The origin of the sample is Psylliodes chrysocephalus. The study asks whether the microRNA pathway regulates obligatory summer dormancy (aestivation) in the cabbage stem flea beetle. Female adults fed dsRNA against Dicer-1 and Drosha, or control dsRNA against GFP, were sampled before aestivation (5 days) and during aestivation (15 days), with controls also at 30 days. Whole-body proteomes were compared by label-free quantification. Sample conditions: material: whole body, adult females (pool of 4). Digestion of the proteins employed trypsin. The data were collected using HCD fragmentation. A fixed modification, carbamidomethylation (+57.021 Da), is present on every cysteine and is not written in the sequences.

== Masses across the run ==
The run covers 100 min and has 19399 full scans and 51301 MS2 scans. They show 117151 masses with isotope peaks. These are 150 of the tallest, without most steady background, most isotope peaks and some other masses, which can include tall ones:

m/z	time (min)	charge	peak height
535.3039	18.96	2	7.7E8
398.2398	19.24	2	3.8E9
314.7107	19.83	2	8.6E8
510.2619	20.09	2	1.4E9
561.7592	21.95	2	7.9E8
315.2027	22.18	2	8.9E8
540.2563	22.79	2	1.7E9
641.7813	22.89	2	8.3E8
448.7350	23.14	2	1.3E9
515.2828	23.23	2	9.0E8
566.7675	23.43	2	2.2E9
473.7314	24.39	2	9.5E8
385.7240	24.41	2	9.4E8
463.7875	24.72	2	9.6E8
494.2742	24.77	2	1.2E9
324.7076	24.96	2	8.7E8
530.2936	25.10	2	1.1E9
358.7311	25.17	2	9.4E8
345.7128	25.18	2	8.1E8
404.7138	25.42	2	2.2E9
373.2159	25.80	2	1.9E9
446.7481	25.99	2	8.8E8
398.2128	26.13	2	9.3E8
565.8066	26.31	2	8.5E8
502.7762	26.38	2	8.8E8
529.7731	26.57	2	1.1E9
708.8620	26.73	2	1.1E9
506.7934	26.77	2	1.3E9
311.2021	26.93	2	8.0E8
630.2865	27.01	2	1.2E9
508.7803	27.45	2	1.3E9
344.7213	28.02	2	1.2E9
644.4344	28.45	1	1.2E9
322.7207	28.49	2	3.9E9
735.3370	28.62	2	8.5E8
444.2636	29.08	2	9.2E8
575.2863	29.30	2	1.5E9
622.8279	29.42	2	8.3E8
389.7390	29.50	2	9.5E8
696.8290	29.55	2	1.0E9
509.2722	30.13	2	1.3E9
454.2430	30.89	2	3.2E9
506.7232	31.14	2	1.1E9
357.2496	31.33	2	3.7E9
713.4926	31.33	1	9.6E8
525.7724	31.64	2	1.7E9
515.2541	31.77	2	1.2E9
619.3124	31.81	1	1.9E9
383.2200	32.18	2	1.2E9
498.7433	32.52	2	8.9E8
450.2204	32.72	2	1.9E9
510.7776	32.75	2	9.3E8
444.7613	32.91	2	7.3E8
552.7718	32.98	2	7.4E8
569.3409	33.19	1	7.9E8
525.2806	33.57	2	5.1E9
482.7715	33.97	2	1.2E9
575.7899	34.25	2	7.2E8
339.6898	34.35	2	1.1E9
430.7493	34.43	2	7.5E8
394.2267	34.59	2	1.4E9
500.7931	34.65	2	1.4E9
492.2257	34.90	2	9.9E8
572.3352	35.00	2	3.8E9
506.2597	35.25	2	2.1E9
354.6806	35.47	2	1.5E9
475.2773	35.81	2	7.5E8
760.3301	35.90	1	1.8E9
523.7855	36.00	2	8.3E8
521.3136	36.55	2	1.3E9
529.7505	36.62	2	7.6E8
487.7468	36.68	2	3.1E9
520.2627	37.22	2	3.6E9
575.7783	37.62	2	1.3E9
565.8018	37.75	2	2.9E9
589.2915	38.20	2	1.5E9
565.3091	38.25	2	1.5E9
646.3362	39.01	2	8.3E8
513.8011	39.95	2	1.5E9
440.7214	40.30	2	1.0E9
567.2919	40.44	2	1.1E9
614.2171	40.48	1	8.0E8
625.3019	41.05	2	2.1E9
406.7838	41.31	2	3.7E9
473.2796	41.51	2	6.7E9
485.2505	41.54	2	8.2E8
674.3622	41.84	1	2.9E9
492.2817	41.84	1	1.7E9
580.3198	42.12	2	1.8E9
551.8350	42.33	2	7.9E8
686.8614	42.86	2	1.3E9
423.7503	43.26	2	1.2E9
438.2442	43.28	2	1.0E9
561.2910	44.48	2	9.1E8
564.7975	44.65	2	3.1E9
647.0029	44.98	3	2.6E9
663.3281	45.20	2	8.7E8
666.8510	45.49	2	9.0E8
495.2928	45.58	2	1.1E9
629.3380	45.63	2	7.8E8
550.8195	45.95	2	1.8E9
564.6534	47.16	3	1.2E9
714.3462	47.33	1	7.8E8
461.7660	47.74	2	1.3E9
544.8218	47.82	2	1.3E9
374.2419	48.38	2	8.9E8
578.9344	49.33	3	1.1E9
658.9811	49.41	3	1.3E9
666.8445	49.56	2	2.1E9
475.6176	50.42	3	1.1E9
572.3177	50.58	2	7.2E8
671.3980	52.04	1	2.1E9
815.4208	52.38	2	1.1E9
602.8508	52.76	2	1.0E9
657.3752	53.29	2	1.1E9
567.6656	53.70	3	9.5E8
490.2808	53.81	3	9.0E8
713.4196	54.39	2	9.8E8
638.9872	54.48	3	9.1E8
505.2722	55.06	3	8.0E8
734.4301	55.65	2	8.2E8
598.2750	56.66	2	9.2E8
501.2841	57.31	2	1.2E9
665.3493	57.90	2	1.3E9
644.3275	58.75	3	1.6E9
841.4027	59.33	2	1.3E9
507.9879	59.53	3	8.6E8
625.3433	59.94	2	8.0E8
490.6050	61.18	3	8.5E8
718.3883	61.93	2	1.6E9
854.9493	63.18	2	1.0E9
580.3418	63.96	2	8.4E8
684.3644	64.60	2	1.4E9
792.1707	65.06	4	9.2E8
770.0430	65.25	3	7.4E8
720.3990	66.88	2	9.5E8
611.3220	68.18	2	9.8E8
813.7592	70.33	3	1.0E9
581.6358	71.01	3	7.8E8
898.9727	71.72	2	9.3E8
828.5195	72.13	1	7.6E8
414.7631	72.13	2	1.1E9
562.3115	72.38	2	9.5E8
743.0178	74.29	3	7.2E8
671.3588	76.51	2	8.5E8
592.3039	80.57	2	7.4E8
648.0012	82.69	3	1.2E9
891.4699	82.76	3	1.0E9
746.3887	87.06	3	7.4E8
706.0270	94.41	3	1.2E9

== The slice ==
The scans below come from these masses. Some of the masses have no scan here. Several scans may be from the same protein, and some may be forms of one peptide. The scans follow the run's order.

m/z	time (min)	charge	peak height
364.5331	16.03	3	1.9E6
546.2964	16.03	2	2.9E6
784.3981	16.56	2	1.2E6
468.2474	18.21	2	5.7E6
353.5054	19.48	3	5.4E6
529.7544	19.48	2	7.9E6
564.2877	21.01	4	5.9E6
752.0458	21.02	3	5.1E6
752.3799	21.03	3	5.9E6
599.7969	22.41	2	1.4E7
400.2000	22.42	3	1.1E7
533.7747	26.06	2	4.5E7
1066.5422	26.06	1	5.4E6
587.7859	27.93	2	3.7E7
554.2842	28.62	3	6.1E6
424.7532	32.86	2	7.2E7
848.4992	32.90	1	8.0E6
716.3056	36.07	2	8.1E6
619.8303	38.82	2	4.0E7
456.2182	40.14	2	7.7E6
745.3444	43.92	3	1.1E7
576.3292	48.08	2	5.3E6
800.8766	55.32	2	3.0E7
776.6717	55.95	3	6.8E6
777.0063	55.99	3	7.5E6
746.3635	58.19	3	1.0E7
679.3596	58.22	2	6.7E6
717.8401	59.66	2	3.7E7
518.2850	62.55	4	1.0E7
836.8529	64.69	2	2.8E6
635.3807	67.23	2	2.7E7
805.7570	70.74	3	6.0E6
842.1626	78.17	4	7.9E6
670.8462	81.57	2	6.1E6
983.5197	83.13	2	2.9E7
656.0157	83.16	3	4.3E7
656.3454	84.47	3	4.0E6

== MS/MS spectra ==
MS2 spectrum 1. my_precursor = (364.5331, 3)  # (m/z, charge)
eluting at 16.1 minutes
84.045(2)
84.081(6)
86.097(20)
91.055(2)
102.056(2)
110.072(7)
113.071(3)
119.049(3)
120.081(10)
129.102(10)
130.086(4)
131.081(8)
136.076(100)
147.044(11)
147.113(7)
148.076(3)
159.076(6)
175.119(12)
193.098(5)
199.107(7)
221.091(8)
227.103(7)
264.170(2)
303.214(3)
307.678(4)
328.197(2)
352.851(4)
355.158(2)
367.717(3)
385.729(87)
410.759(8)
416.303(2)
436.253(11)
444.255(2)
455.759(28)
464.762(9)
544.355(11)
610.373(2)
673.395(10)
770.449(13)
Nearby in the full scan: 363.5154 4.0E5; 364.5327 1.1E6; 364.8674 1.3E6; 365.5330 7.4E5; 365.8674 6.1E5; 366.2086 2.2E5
Interpreted peaks:
136.076 Imm-Y
385.729 y6++
455.759 y8-H2O++
86.097 Imm-L/I
770.449 y6+
175.119 y1+
544.355 y4+
436.253 y7++
673.395 y5+
464.762 y8++
131.081 internal GT-CO
221.091 b2+
227.103 internal PE
199.107 internal TP
84.081 Imm-K-NH3
159.076 internal GT
193.098 a2+
303.214 y2+
102.056 Imm-E
355.158 internal PEQ
416.303 y3+
264.170 y4-NH3++
328.197 y5-H2O++
84.045 Imm-E-H2O
Suggested sequence: YGTPEQLKR [0.99]
From: 1,4-alpha-glucan branching enzyme (PSYICH_LOCUS12677, A0A9P0GJT3)

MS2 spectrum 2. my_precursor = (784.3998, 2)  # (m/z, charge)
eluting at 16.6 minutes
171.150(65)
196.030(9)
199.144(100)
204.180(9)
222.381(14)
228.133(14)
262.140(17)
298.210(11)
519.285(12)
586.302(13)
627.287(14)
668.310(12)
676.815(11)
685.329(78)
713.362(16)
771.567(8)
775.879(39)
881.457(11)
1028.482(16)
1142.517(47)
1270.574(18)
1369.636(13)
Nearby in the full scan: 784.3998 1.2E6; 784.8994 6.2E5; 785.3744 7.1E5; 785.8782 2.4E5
Interpreted peaks:
199.144 b2+
685.329 y11++
171.150 a2+
1142.517 y9+
775.879 prec-NH3++
1270.574 y10+
262.140 y2+
713.362 y6+
1028.482 y8+
627.287 y10-NH3++
228.133 internal VQ
1369.636 y11+
519.285 y4+
676.815 y11-NH3++
298.210 b3+
Suggested sequence: VVVQNWEGHKEDK [0.99]
From: 1,4-alpha-glucan branching enzyme (PSYICH_LOCUS12677, A0A9P0GJT3)

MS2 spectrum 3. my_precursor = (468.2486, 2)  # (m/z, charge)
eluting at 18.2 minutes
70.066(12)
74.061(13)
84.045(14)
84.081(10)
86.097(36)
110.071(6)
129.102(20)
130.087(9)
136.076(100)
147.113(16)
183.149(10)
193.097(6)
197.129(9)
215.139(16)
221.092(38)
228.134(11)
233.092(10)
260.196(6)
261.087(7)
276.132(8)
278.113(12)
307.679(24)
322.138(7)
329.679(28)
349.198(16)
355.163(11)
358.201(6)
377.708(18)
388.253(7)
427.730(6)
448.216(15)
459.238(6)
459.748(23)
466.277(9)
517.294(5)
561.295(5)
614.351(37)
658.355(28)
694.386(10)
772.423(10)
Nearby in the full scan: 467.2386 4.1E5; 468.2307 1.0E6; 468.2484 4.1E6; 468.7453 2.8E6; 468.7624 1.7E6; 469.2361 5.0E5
Compared with scan 1, the neutral mass is about 156.09 Da lighter. Shared peaks include scan 1's b2+. Shifted by that mass, divided by the ion's charge: that scan's y4+ to 388.253 (y3+ here), y5+ to 517.294 (y4+ here), y6+ to 614.351 (y5+ here), y6++ to 307.679 (y5++ here), y7++ to 358.201 (y6++ here).
Interpreted peaks:
136.076 Imm-Y
221.092 b2+
614.351 y5+
86.097 Imm-L/I
307.679 y5++
129.102 y1-H2O+
377.708 y7-H2O++
147.113 y1+
349.198 y6-H2O++
84.045 Imm-E-H2O
74.061 Imm-T
70.066 Imm-P
355.163 internal PEQ
772.423 y7+
84.081 Imm-K-NH3
130.087 y1-NH3+
322.138 b3+
388.253 y3+
459.238 prec-H2O++
260.196 y2+
193.097 a2+
358.201 y6++
517.294 y4+
Suggested sequence: YGTPEQLK [0.90]
From: 1,4-alpha-glucan branching enzyme (PSYICH_LOCUS12677, A0A9P0GJT3)

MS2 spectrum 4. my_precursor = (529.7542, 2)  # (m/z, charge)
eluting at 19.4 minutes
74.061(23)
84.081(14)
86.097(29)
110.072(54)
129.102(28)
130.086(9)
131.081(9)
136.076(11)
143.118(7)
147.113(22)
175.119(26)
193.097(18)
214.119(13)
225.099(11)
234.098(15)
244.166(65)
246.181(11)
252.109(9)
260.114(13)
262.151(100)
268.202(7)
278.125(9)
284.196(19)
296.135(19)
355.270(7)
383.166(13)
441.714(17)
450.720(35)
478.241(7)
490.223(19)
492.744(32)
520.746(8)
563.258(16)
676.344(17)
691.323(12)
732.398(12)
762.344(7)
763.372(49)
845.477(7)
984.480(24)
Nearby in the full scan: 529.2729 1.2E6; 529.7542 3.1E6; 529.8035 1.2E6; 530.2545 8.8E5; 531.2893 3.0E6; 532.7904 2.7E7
Interpreted peaks:
262.151 y2+
110.072 Imm-H
763.372 y6+
450.720 y7++
86.097 Imm-L/I
175.119 y1+
74.061 Imm-T
296.135 b3+
441.714 y7-H2O++
676.344 y5+
563.258 y4+
383.166 b4+
225.099 internal HS
131.081 a2+
278.125 b3-H2O+
520.746 prec-H2O++
478.241 b5-H2O+
Suggested sequence: GTHSLWDSR [0.99]
From: 1,4-alpha-glucan branching enzyme (PSYICH_LOCUS12677, A0A9P0GJT3)

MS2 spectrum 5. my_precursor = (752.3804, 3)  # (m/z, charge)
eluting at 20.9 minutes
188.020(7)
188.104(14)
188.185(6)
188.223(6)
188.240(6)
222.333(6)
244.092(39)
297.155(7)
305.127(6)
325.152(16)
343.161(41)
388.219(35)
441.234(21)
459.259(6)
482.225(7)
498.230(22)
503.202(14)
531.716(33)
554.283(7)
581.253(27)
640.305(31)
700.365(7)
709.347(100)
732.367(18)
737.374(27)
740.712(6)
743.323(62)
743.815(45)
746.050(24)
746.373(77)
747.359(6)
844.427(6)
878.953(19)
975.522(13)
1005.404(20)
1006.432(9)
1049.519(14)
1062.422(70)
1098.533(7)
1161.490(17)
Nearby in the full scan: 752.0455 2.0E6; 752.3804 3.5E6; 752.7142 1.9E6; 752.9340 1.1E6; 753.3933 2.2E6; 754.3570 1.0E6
Interpreted peaks:
746.373 prec-NH3+++
343.161 internal DNL
640.305 b11++
746.050 prec-H2O+++
498.230 b4+
441.234 b7++
878.953 y15++
1049.519 y18++
975.522 y8+
554.283 b9++
Suggested sequence: RPEDNLRPEGDFERPTPTK via the M+1 peak [0.85]
From: Titin (PSYICH_LOCUS14987, A0A9P0DEZ1)

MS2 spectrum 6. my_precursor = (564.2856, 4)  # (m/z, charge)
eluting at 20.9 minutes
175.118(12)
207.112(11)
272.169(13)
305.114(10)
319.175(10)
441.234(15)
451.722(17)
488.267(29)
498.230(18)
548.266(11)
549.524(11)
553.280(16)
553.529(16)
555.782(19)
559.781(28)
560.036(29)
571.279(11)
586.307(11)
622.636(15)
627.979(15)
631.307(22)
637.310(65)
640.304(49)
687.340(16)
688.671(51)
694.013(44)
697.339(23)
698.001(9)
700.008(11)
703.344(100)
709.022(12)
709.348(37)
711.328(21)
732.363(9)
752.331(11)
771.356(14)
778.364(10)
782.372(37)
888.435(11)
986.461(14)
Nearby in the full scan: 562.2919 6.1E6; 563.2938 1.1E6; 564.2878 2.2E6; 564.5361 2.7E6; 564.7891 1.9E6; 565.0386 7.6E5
Interpreted peaks:
703.344 b18+++
637.310 b16+++
640.304 b11++
488.267 y8++
560.036 prec-NH3++++
559.781 prec-H2O++++
631.307 b11-H2O++
498.230 b4+
687.340 y12++
441.234 b7++
571.279 b14+++
586.307 y15+++
700.008 y18+++
778.364 b13++
Suggested sequence: RPEDNLRPEGDFERPTPTK [0.90]
From: Titin (PSYICH_LOCUS14987, A0A9P0DEZ1)

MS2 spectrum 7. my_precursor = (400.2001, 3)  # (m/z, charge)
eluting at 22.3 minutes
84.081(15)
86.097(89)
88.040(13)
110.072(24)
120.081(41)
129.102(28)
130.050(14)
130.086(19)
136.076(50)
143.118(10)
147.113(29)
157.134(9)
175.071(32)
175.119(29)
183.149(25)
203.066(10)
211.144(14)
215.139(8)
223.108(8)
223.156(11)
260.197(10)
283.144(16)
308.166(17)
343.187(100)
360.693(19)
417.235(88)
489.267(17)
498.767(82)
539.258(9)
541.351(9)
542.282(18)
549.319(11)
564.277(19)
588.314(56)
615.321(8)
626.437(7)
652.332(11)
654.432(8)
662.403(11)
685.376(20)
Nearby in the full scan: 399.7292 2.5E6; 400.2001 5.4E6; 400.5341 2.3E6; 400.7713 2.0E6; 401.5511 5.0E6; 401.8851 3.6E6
Interpreted peaks:
86.097 Imm-L/I
417.235 y6++
498.767 y7++
136.076 Imm-Y
175.071 a2+
175.119 y1+
564.277 y4+
360.693 y5++
542.282 y8++
88.040 a1+
203.066 b2+
Suggested sequence: DSYLRPYER [0.99]
From: 1,4-alpha-glucan branching enzyme (PSYICH_LOCUS12677, A0A9P0GJT3)

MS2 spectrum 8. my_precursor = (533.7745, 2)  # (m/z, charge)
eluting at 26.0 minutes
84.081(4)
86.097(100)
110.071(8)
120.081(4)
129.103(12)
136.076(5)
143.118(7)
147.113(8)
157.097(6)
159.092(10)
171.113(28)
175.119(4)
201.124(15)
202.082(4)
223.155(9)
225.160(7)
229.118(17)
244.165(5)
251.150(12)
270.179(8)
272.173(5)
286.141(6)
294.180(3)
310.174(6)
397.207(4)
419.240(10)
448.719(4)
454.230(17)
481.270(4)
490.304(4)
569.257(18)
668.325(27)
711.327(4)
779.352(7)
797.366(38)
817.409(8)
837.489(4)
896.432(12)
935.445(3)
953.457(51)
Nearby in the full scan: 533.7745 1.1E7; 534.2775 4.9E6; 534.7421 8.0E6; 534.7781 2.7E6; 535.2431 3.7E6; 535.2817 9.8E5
Interpreted peaks:
86.097 Imm-L/I
953.457 y9+
797.366 y7+
171.113 b2+
668.325 y6+
569.257 y5+
229.118 internal VE
454.230 y4+
201.124 internal VE-CO
129.103 y1-H2O+
896.432 y8+
270.179 b3+
147.113 y1+
143.118 a2+
779.352 y7-H2O+
157.097 internal GV
286.141 internal GVE
310.174 y2+
136.076 Imm-Y
397.207 y3+
84.081 Imm-K-NH3
448.719 y8++
935.445 y9-H2O+
Suggested sequence: IGVEVDGSYK [0.99]
From: 1,4-alpha-glucan branching enzyme (PSYICH_LOCUS12677, A0A9P0GJT3)

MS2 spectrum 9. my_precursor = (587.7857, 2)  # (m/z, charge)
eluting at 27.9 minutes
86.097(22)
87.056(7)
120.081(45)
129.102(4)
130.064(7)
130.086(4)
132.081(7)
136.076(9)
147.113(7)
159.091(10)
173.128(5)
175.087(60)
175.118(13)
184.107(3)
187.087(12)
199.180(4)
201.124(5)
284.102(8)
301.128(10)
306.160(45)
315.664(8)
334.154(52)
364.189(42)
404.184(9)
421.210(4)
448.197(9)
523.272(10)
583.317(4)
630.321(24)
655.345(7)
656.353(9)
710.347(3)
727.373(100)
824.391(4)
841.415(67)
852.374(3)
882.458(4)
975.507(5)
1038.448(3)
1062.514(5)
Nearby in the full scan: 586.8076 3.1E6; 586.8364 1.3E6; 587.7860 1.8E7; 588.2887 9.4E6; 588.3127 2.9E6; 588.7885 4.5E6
Interpreted peaks:
727.373 y6+
841.415 y7+
334.154 b2+
120.081 Imm-F
306.160 a2+
364.189 y6++
630.321 y5+
175.118 y1+
301.128 internal WN
159.091 Imm-W
448.197 b3+
315.664 y5++
87.056 Imm-N
824.391 y7-NH3+
421.210 y7++
710.347 y6-NH3+
Suggested sequence: FWNPPQTER [0.98]
From: 1,4-alpha-glucan branching enzyme (PSYICH_LOCUS12677, A0A9P0GJT3)

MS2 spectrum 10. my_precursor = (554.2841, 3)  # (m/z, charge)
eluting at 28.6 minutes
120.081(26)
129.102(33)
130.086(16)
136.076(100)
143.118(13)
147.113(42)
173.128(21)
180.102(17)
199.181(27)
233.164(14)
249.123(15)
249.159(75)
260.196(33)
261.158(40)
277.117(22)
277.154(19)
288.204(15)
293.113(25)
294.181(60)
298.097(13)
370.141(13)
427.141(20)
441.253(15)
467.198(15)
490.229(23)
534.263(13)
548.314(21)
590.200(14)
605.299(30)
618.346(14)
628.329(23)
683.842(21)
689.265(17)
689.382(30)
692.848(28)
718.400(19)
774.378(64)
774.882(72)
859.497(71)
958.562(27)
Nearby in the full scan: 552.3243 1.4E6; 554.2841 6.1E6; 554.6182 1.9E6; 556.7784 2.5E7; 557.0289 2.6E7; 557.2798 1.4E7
Interpreted peaks:
136.076 Imm-Y
249.159 a2+
774.882 y13++ isotope
859.497 y8+
774.378 y13++
147.113 y1+
260.196 y2+
129.102 y1-H2O+
689.382 y6+
692.848 y12++
958.562 y9+
293.113 internal YE
628.329 y11++
548.314 y10++
683.842 y12-H2O++
427.141 internal ECH
277.154 b2+
130.086 y1-NH3+
618.346 y5+
590.200 internal YECH
298.097 internal CH
Suggested sequence: IYECHVGIATQELK [0.99]
From: 1,4-alpha-glucan branching enzyme (PSYICH_LOCUS12677, A0A9P0GJT3)

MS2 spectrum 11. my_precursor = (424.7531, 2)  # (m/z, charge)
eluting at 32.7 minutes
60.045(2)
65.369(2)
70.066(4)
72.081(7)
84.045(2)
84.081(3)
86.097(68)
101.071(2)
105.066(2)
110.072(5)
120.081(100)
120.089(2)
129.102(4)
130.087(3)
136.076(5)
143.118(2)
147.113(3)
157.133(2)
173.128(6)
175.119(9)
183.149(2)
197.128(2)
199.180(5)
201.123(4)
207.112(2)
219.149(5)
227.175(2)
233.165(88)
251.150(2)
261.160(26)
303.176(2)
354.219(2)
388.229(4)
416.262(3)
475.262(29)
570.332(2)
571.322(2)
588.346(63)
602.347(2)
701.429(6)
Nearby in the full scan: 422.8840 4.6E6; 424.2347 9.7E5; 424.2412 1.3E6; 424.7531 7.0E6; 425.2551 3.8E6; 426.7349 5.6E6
Interpreted peaks:
120.081 Imm-F
233.165 a2+
86.097 Imm-L/I
588.346 y5+
475.262 y4+
261.160 b2+
175.119 y1+
72.081 Imm-V
701.429 y6+
173.128 internal LS-CO
199.180 internal LL-CO
388.229 y3+
201.123 internal LS
571.322 y5-NH3+
570.332 y5-H2O+
227.175 internal LL
60.045 Imm-S
Suggested sequence: FLLSNVR [0.98]
From: 1,4-alpha-glucan branching enzyme (PSYICH_LOCUS12677, A0A9P0GJT3)

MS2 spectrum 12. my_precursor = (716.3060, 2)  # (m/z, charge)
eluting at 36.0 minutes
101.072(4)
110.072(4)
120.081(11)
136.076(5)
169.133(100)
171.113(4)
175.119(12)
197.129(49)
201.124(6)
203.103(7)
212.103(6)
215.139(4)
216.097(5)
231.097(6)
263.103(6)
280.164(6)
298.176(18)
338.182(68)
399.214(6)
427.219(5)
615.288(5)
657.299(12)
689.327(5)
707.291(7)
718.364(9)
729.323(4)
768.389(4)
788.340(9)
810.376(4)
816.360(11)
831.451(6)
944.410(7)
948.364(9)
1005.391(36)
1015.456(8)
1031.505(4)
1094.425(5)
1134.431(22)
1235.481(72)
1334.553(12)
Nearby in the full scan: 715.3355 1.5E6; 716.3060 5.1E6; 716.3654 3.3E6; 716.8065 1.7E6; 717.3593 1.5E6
Interpreted peaks:
169.133 a2+
1235.481 y10+
338.182 y2+
197.129 b2+
1005.391 y8+
1134.431 y9+
298.176 b3+
657.299 y5+
175.119 y1+
1334.553 y11+
120.081 Imm-F
788.340 y6+
948.364 y7+
203.103 internal TE-CO
201.124 internal VT
280.164 b3-H2O+
231.097 internal TE
263.103 internal FD
427.219 b4+
1094.425 b10+
136.076 Imm-Y
Suggested sequence: PVTEGCMGFDYR [0.99]
From: 1,4-alpha-glucan branching enzyme (PSYICH_LOCUS12677, A0A9P0GJT3)

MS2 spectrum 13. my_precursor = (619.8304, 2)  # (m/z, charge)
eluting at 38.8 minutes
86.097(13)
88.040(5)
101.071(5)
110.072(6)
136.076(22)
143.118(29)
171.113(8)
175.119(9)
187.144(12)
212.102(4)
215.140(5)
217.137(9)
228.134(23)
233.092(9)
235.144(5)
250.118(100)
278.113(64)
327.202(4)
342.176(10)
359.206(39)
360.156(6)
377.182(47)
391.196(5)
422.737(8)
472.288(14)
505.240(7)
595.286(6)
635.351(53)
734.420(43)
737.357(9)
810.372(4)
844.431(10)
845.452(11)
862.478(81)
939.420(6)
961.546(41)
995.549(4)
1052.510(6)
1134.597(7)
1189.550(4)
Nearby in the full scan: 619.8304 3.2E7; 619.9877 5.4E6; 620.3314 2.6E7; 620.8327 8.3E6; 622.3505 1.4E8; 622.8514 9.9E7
Interpreted peaks:
250.118 a2+
862.478 y7+
278.113 b2+
635.351 y5+
377.182 b3+
734.420 y6+
961.546 y8+
359.206 y3+
228.134 internal VQ
136.076 Imm-Y
472.288 y4+
86.097 Imm-L/I
845.452 y7-NH3+
342.176 y3-NH3+
175.119 y1+
422.737 y7-H2O++
505.240 b4+
360.156 b3-NH3+
391.196 internal YVQ
101.071 Imm-Q
327.202 internal VQV
Suggested sequence: NYVQVYIPSR [0.99]
From: 1,4-alpha-glucan branching enzyme (PSYICH_LOCUS12677, A0A9P0GJT3)

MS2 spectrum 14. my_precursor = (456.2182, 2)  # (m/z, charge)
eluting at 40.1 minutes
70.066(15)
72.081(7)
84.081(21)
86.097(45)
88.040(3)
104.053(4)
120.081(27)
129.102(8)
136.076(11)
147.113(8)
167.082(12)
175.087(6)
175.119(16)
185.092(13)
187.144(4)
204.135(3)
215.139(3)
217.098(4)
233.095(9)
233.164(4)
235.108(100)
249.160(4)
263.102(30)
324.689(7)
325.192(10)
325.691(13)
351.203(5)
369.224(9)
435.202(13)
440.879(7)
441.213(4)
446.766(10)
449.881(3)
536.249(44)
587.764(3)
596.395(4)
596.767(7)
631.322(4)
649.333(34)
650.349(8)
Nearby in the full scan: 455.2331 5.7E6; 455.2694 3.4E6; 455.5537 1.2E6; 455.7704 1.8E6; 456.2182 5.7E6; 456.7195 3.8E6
Interpreted peaks:
235.108 a2+
86.097 Imm-L/I
536.249 y4+
649.333 y5+
263.102 b2+
120.081 Imm-F
175.119 y1+
435.202 y3+
233.095 internal TM
104.053 Imm-M
187.144 internal LT-CO
631.322 y5-H2O+
215.139 internal LT
88.040 a1+
Suggested sequence: DFLTMER [0.95]
From: Titin (PSYICH_LOCUS14987, A0A9P0DEZ1)

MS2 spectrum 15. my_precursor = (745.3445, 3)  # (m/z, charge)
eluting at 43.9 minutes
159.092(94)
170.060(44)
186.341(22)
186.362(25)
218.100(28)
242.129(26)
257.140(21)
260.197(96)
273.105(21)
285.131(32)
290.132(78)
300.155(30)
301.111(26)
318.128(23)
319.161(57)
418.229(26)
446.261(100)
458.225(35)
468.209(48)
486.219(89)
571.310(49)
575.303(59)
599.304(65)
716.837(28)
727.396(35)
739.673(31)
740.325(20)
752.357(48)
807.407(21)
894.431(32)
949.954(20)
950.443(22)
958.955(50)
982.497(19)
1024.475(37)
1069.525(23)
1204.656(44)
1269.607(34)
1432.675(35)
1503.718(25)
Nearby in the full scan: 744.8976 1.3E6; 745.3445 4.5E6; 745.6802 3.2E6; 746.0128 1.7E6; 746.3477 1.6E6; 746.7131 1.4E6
Interpreted peaks:
159.092 Imm-W
290.132 a2+
319.161 y3+
958.955 y18++
752.357 y14++
1024.475 y19++
1432.675 y13+
1269.607 y12+
894.431 y17++
739.673 prec-NH3+++
716.837 y13++
418.229 y4+
1503.718 y14+
318.128 b2+
1069.525 y10+
950.443 y18-NH3++
949.954 y18-H2O++
982.497 y9+
Suggested sequence: WMEGNIAYAESHDQALVGDK [0.99]
From: 1,4-alpha-glucan branching enzyme (PSYICH_LOCUS12677, A0A9P0GJT3)

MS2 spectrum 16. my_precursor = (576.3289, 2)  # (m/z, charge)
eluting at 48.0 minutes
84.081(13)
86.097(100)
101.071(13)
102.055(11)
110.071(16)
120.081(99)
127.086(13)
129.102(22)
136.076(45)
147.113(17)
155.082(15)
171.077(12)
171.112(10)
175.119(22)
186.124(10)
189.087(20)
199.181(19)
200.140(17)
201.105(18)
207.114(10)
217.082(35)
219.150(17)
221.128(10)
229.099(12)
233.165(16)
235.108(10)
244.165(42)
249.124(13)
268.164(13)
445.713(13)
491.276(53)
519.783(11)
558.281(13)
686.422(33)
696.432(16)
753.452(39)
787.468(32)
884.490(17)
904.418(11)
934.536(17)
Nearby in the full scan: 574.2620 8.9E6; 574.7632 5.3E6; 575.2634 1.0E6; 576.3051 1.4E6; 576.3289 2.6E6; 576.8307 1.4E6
Interpreted peaks:
86.097 Imm-L/I
491.276 y9++
244.165 y2+
753.452 y7+
129.102 y1-H2O+
147.113 y1+
884.490 y8+
696.432 y6+
268.164 b3+
84.081 Imm-K-NH3
102.055 Imm-E
519.783 y10++
171.112 b2+
Suggested sequence: LGPMGPLLEPK [0.99]
From: Uncharacterized protein (PSYICH_LOCUS6869, A0A9P0CVV3)

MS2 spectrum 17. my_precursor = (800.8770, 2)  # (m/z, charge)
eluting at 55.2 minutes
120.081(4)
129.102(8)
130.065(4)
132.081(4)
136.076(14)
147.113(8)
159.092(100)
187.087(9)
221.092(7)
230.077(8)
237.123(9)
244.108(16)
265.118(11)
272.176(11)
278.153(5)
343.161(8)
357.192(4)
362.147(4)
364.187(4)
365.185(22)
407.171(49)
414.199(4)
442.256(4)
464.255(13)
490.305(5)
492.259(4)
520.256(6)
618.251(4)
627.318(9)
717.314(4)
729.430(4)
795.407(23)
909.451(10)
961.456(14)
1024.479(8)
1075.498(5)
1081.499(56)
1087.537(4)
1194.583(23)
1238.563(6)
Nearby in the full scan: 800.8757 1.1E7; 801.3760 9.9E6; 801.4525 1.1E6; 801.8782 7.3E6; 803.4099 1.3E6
Interpreted peaks:
159.092 Imm-W
1081.499 y10+
407.171 b3+
1194.583 y11+
795.407 y7+
365.185 y3+
244.108 internal GW
136.076 Imm-Y
464.255 y4+
909.451 y8+
627.318 y5+
230.077 internal DN
129.102 y1-H2O+
1024.479 y9+
147.113 y1+
221.092 b2+
520.256 b4+
278.153 y2+
357.192 internal GWL
492.259 a4+
Suggested sequence: YGWLGDNPAYVSMK [0.99]
From: 1,4-alpha-glucan branching enzyme (PSYICH_LOCUS12677, A0A9P0GJT3)

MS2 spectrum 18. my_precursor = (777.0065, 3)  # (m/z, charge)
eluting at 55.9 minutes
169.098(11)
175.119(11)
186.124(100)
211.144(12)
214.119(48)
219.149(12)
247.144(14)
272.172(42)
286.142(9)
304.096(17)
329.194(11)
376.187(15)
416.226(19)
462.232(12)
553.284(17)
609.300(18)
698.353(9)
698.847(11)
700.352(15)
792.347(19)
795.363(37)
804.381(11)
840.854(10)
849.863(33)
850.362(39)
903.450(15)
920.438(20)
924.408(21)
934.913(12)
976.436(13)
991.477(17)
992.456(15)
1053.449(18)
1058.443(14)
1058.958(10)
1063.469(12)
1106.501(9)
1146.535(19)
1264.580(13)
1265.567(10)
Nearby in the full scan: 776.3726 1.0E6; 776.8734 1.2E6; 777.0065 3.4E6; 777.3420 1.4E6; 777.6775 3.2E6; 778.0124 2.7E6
Interpreted peaks:
186.124 a2+
214.119 b2+
272.172 y2+
850.362 y16++ isotope
849.863 y16++
920.438 y8+
792.347 y15++
416.226 y4+
991.477 y9+
553.284 y5+
304.096 internal MDG
700.352 y6+
1264.580 y12+
934.913 y18++
175.119 y1+
329.194 y3+
840.854 y16-H2O++
1106.501 y10+
286.142 internal DGL
Suggested sequence: NVMDGLN(deam)GFDGTDAGYFHSGPR via the M+1 peak [0.90]
From: 1,4-alpha-glucan branching enzyme (PSYICH_LOCUS12677, A0A9P0GJT3)

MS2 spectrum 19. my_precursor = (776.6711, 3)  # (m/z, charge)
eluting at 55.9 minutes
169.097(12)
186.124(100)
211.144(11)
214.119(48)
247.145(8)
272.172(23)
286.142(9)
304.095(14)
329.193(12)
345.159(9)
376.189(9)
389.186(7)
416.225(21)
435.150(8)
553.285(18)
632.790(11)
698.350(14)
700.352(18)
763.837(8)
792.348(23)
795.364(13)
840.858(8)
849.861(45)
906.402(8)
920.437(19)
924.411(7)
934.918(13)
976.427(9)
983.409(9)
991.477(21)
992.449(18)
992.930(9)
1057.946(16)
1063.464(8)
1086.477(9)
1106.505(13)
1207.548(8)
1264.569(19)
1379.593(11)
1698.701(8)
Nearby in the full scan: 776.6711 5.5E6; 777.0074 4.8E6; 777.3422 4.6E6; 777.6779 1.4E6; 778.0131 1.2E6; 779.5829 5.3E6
Interpreted peaks:
186.124 a2+
214.119 b2+
849.861 y16++
272.172 y2+
792.348 y15++
991.477 y9+
416.225 y4+
920.437 y8+
1264.569 y12+
553.285 y5+
700.352 y6+
1057.946 y20++
304.095 internal MDG
934.918 y18++
1106.505 y10+
329.193 y3+
1379.593 y13+
632.790 y12++
345.159 b3+
286.142 internal DGL
435.150 internal N(deam)GFD
763.837 y14++
906.402 y17++
840.858 y16-H2O++
1698.701 y16+
1207.548 y11+
Suggested sequence: NVMDGLN(deam)GFDGTDAGYFHSGPR [0.99]
From: 1,4-alpha-glucan branching enzyme (PSYICH_LOCUS12677, A0A9P0GJT3)

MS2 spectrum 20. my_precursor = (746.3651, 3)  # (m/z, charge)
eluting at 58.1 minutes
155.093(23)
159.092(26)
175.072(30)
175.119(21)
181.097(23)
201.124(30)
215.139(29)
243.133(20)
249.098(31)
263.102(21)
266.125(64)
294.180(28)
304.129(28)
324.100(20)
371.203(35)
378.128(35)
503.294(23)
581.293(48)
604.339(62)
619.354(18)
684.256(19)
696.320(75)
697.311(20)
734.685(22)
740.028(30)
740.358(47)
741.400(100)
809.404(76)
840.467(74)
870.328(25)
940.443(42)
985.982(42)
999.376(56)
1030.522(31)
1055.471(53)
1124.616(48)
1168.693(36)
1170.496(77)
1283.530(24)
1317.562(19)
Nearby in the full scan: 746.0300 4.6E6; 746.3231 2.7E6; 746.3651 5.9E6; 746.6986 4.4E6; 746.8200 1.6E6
Interpreted peaks:
741.400 y6+
840.467 y7+
266.125 b2+
604.339 y5+
999.376 b8+
1124.616 y10+
740.358 prec-NH3+++
985.982 y17++
371.203 y6++
249.098 b2-NH3+
740.028 prec-H2O+++
215.139 internal TL
159.092 Imm-W
1283.530 b11+
503.294 y4+
175.119 y1+
243.133 internal EI
684.256 b6+
619.354 y11++
Suggested sequence: HQTDDSWEIGNIVHTLTNR via the M+1 peak [0.99]
From: 1,4-alpha-glucan branching enzyme (PSYICH_LOCUS12677, A0A9P0GJT3)

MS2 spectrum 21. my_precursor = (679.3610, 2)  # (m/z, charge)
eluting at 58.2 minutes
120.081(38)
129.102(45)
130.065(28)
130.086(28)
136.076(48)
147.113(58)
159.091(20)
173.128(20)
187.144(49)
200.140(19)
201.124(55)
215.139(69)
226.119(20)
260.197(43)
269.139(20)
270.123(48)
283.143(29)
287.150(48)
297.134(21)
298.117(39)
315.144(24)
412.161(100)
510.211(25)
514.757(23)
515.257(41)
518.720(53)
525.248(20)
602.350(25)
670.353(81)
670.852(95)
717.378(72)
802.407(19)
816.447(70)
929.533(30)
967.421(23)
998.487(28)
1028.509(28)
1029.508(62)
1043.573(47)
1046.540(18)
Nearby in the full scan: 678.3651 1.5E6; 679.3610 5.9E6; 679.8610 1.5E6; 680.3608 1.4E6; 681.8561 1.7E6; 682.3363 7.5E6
Interpreted peaks:
412.161 b3-NH3+
670.852 prec-NH3++
670.353 prec-H2O++
717.378 y6+
816.447 y7+
147.113 y1+
287.150 a2+
1043.573 y9+
129.102 y1-H2O+
260.197 y2+
298.117 b2-NH3+
929.533 y8+
130.086 y1-NH3+
602.350 y5+
315.144 b2+
967.421 b8-H2O+
297.134 b2-H2O+
525.248 b4-NH3+
159.091 Imm-W
Suggested sequence: QWNLVDNDILK [0.99]
From: 1,4-alpha-glucan branching enzyme (PSYICH_LOCUS12677, A0A9P0GJT3)

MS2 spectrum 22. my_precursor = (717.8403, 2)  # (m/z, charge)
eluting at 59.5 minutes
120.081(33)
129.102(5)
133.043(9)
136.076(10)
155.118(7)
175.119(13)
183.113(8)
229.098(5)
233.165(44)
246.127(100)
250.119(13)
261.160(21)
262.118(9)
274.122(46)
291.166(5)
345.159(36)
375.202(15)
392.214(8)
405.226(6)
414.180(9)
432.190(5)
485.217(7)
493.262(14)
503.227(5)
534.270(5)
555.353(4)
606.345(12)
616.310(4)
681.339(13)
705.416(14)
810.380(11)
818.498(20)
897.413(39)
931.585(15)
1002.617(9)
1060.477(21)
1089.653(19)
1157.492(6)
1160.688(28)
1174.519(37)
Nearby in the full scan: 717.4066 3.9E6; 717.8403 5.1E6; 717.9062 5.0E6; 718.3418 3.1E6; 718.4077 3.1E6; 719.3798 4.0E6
Interpreted peaks:
233.165 a2+
897.413 y7+
1174.519 y9+
120.081 Imm-F
261.160 b2+
1060.477 y8+
375.202 b3+
681.339 y5+
175.119 y1+
810.380 y6+
136.076 Imm-Y
405.226 y3+
1157.492 y9-NH3+
534.270 y4+
Suggested sequence: LFNYSEFEVMR [0.99]
From: 1,4-alpha-glucan branching enzyme (PSYICH_LOCUS12677, A0A9P0GJT3)

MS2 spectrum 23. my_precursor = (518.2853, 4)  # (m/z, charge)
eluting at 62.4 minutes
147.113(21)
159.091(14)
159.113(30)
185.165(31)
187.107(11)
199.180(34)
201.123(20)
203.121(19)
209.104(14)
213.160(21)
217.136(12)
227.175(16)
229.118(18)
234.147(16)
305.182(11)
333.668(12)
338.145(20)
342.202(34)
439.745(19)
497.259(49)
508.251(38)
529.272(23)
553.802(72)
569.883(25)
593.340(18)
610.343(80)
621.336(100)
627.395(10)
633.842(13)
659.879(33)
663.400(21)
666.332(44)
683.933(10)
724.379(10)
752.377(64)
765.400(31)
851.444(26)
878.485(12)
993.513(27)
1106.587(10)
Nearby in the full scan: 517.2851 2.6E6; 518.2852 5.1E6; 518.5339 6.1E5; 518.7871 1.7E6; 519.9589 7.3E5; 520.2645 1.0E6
Interpreted peaks:
621.336 b6+
610.343 y11++
553.802 y10++
752.377 b7+
497.259 y9++
666.332 y6+
508.251 b5+
342.202 internal LLD
199.180 internal LL-CO
659.879 y12++
185.165 internal VL-CO
765.400 y7+
993.513 y9+
851.444 b8+
529.272 y5+
213.160 internal VL
147.113 y1+
338.145 b3+
201.123 internal LD-CO
439.745 y8++
229.118 internal LD
593.340 a6+
234.147 y2+
227.175 internal LL
209.104 b2+
878.485 y8+
333.668 y6++
305.182 y3+
1106.587 y10+
724.379 a7+
Suggested sequence: AHELGLMVLLDIVHSHASK [0.99]
From: 1,4-alpha-glucan branching enzyme (PSYICH_LOCUS12677, A0A9P0GJT3)

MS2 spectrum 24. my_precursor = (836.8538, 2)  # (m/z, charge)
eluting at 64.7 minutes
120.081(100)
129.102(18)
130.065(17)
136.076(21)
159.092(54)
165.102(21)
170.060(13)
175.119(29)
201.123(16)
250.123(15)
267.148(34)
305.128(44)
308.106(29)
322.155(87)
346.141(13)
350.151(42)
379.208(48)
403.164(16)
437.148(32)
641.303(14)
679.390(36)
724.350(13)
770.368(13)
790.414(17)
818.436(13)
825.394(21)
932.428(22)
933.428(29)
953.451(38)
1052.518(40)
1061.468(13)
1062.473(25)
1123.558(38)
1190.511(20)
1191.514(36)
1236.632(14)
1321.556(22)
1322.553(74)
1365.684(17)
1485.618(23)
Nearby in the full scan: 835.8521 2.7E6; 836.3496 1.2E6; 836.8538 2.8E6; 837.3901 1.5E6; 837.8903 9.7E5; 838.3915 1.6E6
Interpreted peaks:
120.081 Imm-F
322.155 a2+
1322.553 y10+ isotope
159.092 Imm-W
379.208 y3+
350.151 b2+
1191.514 y9+ isotope
933.428 y7+ isotope
175.119 y1+
1062.473 y8+ isotope
1321.556 y10+
932.428 y7+
136.076 Imm-Y
1190.511 y9+
641.303 y5+
1061.468 y8+
Suggested sequence: WYMEEYQFDGFR via the M+2 peak [0.99]
From: 1,4-alpha-glucan branching enzyme (PSYICH_LOCUS12677, A0A9P0GJT3)

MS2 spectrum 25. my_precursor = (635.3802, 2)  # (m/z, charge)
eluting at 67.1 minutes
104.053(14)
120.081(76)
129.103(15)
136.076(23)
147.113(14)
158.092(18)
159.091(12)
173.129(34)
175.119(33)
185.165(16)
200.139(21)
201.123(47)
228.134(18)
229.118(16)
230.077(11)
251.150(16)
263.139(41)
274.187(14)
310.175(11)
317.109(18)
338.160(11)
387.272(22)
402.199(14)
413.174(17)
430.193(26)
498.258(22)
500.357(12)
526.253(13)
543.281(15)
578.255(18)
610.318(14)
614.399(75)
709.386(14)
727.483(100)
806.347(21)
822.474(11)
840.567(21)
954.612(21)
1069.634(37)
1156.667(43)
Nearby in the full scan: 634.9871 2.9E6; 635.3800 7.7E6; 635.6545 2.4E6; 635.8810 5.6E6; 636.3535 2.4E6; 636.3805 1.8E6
Interpreted peaks:
727.483 y6+
614.399 y5+
201.123 b2+
1156.667 y10+
1069.634 y9+
173.129 a2+
175.119 y1+
430.193 b4+
387.272 y3+
954.612 y8+
840.567 y7+
200.139 internal NL-CO
317.109 internal SDN
228.134 internal NL
158.092 y1-NH3+
543.281 b5+
402.199 a4+
274.187 y2+
526.253 b5-NH3+
500.357 y4+
230.077 internal DN
Suggested sequence: ISDNLINILVR [0.99]
From: Programmed cell death protein 6 (PSYICH_LOCUS5085, A0A9P0CQK9)

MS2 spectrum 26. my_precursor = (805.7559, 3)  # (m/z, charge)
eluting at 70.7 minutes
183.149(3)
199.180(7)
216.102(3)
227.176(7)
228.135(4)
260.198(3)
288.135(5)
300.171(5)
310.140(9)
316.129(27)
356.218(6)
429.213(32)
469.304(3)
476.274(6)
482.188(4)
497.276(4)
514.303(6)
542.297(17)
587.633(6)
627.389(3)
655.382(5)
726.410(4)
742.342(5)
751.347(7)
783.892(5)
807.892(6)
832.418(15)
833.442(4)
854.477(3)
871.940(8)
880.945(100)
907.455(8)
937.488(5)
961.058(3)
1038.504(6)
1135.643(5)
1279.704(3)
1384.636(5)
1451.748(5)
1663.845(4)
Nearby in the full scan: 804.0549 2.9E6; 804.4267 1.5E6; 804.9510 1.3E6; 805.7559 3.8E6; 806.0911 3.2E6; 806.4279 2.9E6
Interpreted peaks:
880.945 y17++
429.213 b3+
316.129 b2+
542.297 b4+
832.418 y16++
310.140 internal PPN(deam)
871.940 y17-H2O++
199.180 internal LI-CO
227.176 internal LI
514.303 a4+
476.274 y4+
356.218 internal ELI
783.892 y15++
937.488 y18++
1451.748 y14+
655.382 b5+
288.135 a2+
1135.643 y10+
482.188 internal PPN(deam)GD
1663.845 y16+
726.410 y6+
627.389 a5+
469.304 internal ELIL
1279.704 y12+
260.198 y2+
854.477 y7+
Suggested sequence: WELILPPN(deam)GDGSPAIQHLSEIK [0.98]
From: 1,4-alpha-glucan branching enzyme (PSYICH_LOCUS12677, A0A9P0GJT3)

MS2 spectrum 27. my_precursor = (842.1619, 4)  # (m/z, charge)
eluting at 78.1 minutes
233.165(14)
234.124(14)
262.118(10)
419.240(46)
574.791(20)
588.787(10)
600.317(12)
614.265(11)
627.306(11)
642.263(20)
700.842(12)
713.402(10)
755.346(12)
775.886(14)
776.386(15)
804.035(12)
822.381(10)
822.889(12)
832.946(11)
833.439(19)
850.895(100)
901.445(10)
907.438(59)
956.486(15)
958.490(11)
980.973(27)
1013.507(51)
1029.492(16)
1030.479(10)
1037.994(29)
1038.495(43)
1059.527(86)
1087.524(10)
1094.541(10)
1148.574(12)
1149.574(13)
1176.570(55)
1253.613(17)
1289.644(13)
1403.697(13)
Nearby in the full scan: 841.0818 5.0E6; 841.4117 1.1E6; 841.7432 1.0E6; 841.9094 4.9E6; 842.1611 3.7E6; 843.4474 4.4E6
Interpreted peaks:
850.895 y14++
1059.527 y8+
907.438 y15++
1176.570 b11+
1013.507 b10+
419.240 y3+
1038.495 y17++ isotope
1037.994 y17++
980.973 y16++
833.439 y6+
1253.613 y10+
776.386 b14++ isotope
956.486 b9+
775.886 b14++
233.165 a2+
234.124 internal NF-CO
1289.644 b12+
1149.574 a11+ isotope
1403.697 b13+
1148.574 a11+
822.889 y13++ isotope
600.317 b5+
700.842 y11++
627.306 y10++
1094.541 y18++
713.402 b6+
588.787 b11++
822.381 y13++
262.118 internal NF
Suggested sequence: FITHTLGGEGYLNFIGNEFGHPEWLDFPR via the M+2 peak [0.99]
From: 1,4-alpha-glucan branching enzyme (PSYICH_LOCUS12677, A0A9P0GJT3)

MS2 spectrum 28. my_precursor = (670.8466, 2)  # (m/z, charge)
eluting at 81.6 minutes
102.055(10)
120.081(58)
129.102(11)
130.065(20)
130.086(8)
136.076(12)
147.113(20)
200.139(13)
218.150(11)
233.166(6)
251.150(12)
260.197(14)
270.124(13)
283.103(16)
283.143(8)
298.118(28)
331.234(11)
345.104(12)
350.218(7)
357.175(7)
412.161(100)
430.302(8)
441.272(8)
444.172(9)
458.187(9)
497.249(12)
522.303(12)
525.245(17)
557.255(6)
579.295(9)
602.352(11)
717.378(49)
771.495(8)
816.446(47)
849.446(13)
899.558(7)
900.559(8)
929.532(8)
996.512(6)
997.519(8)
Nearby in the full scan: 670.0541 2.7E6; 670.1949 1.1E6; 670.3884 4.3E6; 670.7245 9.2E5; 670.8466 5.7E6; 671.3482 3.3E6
Compared with scan 21, this peptide measures about 17.03 Da lighter. Recurring here: scan 21's y1+, y2+, y5+, y6+, y7+ and y8+. Shifted by that mass: scan 21's b2+ to 298.118.
Interpreted peaks:
412.161 b3+
717.378 y6+
816.446 y7+
298.118 b2+
147.113 y1+
525.245 b4+
260.197 y2+
270.124 a2+
497.249 a4+
345.104 internal DND
129.102 y1-H2O+
602.352 y5+
444.172 internal VDND
458.187 internal DNDI
929.532 y8+
130.086 y1-NH3+
Suggested sequence: (pyro)-QWNLVDNDILK [0.99]
From: 1,4-alpha-glucan branching enzyme (PSYICH_LOCUS12677, A0A9P0GJT3)

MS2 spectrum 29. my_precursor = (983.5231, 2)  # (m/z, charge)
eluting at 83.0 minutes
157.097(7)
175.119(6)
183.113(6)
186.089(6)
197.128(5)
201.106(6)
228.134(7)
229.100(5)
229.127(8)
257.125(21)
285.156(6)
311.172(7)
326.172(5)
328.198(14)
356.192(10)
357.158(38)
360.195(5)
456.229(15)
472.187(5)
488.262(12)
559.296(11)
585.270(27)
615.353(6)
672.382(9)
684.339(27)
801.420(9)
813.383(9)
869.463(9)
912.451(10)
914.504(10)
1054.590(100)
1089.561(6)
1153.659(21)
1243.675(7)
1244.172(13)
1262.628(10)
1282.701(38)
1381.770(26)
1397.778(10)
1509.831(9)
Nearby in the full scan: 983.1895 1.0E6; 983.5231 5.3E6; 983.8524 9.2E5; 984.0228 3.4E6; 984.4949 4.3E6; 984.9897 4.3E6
Interpreted peaks:
1054.590 y9+
357.158 internal PMQ
1282.701 y11+
585.270 b5+
684.339 b6+
1381.770 y12+
1153.659 y10+
456.229 internal PMQV
912.451 b8+
1509.831 y13+
813.383 b7+
869.463 y15++
228.134 internal QV
201.106 internal PM-CO
175.119 y1+
326.172 b3+
472.187 internal DPMQ
229.100 internal PM
197.128 internal VP
Suggested sequence: LDPMQVEVPEIEALLNR [0.99]
From: 1,4-alpha-glucan branching enzyme (PSYICH_LOCUS12677, A0A9P0GJT3)

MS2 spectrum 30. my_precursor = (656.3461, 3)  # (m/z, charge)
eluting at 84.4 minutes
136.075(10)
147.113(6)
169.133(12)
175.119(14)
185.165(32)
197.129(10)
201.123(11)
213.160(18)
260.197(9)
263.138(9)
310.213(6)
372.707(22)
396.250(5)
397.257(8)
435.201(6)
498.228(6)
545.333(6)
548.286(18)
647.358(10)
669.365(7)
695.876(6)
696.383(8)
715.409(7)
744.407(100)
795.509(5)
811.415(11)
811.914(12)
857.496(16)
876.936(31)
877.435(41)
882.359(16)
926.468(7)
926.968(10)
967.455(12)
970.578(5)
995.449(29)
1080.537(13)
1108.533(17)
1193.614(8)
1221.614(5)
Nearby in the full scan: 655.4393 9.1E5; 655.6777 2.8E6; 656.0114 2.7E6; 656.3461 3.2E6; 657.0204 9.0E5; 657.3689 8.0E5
Interpreted peaks:
175.119 y1+
201.123 a2+
926.968 y16++
715.409 y6+
Suggested sequence: LDPMQVEVPEIEALLNR via the M+1 peak [0.30]; LDPMQ(deam)VEVPEIEALLNR [0.05]
From: 1,4-alpha-glucan branching enzyme (PSYICH_LOCUS12677, A0A9P0GJT3), if the peptide is right

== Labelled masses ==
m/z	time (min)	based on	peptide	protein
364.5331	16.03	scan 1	YGTPEQLKR	1,4-alpha-glucan branching enzyme (A0A9P0GJT3)
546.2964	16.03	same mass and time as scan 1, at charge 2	YGTPEQLKR	1,4-alpha-glucan branching enzyme (A0A9P0GJT3)
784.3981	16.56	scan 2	VVVQNWEGHKEDK	1,4-alpha-glucan branching enzyme (A0A9P0GJT3)
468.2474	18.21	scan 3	YGTPEQLK	1,4-alpha-glucan branching enzyme (A0A9P0GJT3)
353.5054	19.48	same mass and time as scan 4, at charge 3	GTHSLWDSR	1,4-alpha-glucan branching enzyme (A0A9P0GJT3)
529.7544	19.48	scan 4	GTHSLWDSR	1,4-alpha-glucan branching enzyme (A0A9P0GJT3)
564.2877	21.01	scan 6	RPEDNLRPEGDFERPTPTK	Titin (A0A9P0DEZ1)
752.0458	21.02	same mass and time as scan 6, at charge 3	RPEDNLRPEGDFERPTPTK	Titin (A0A9P0DEZ1)
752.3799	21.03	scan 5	RPEDNLRPEGDFERPTPTK via the M+1 peak	Titin (A0A9P0DEZ1)
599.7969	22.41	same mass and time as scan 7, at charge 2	DSYLRPYER	1,4-alpha-glucan branching enzyme (A0A9P0GJT3)
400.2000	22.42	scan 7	DSYLRPYER	1,4-alpha-glucan branching enzyme (A0A9P0GJT3)
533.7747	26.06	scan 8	IGVEVDGSYK	1,4-alpha-glucan branching enzyme (A0A9P0GJT3)
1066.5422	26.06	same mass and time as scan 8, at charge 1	IGVEVDGSYK	1,4-alpha-glucan branching enzyme (A0A9P0GJT3)
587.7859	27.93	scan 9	FWNPPQTER	1,4-alpha-glucan branching enzyme (A0A9P0GJT3)
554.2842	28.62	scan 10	IYECHVGIATQELK	1,4-alpha-glucan branching enzyme (A0A9P0GJT3)
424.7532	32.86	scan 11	FLLSNVR	1,4-alpha-glucan branching enzyme (A0A9P0GJT3)
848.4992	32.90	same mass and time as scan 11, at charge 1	FLLSNVR	1,4-alpha-glucan branching enzyme (A0A9P0GJT3)
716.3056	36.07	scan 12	PVTEGCMGFDYR	1,4-alpha-glucan branching enzyme (A0A9P0GJT3)
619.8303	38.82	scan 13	NYVQVYIPSR	1,4-alpha-glucan branching enzyme (A0A9P0GJT3)
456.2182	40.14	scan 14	DFLTMER	Titin (A0A9P0DEZ1)
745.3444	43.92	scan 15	WMEGNIAYAESHDQALVGDK	1,4-alpha-glucan branching enzyme (A0A9P0GJT3)
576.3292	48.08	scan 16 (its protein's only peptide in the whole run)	LGPMGPLLEPK	Uncharacterized protein (A0A9P0CVV3) (rests on one peptide)
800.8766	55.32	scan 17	YGWLGDNPAYVSMK	1,4-alpha-glucan branching enzyme (A0A9P0GJT3)
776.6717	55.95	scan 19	NVMDGLN(deam)GFDGTDAGYFHSGPR	1,4-alpha-glucan branching enzyme (A0A9P0GJT3)
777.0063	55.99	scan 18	NVMDGLN(deam)GFDGTDAGYFHSGPR via the M+1 peak	1,4-alpha-glucan branching enzyme (A0A9P0GJT3)
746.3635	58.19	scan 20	HQTDDSWEIGNIVHTLTNR via the M+1 peak	1,4-alpha-glucan branching enzyme (A0A9P0GJT3)
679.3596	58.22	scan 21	QWNLVDNDILK	1,4-alpha-glucan branching enzyme (A0A9P0GJT3)
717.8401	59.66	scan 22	LFNYSEFEVMR	1,4-alpha-glucan branching enzyme (A0A9P0GJT3)
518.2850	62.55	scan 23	AHELGLMVLLDIVHSHASK	1,4-alpha-glucan branching enzyme (A0A9P0GJT3)
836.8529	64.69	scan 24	WYMEEYQFDGFR via the M+2 peak	1,4-alpha-glucan branching enzyme (A0A9P0GJT3)
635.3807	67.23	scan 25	ISDNLINILVR	Programmed cell death protein 6 (A0A9P0CQK9)
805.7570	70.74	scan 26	WELILPPN(deam)GDGSPAIQHLSEIK	1,4-alpha-glucan branching enzyme (A0A9P0GJT3)
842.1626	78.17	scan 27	FITHTLGGEGYLNFIGNEFGHPEWLDFPR via the M+2 peak	1,4-alpha-glucan branching enzyme (A0A9P0GJT3)
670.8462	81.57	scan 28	(pyro)-QWNLVDNDILK	1,4-alpha-glucan branching enzyme (A0A9P0GJT3)
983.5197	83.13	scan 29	LDPMQVEVPEIEALLNR	1,4-alpha-glucan branching enzyme (A0A9P0GJT3)
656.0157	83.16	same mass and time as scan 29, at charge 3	LDPMQVEVPEIEALLNR	1,4-alpha-glucan branching enzyme (A0A9P0GJT3)
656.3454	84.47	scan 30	LDPMQVEVPEIEALLNR via the M+1 peak (only a guess)	1,4-alpha-glucan branching enzyme (A0A9P0GJT3), if the peptide is right

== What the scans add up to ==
- Scans 1, 2, 3, 4, 7, 8, 9, 10, 11, 12, 13, 15, 17, 18, 19, 20, 21, 22, 23, 24, 26, 27, 28 and 29: 22 peptides of 1,4-alpha-glucan branching enzyme (PSYICH_LOCUS12677, A0A9P0GJT3). These scans cover residues 8-33, 112-146, 169-177, 193-206, 257-265, 270-349, 417-428, 443-461, 463-482, 519-547, 560-570, 588-601, 632-641 and 675-684 of its 692 residues. Scan 30 may belong here too.
- Scans 5, 6 and 14: 2 peptides of Titin (PSYICH_LOCUS14987, A0A9P0DEZ1). These scans cover residues 654-660 and 1787-1805 of its 3732 residues.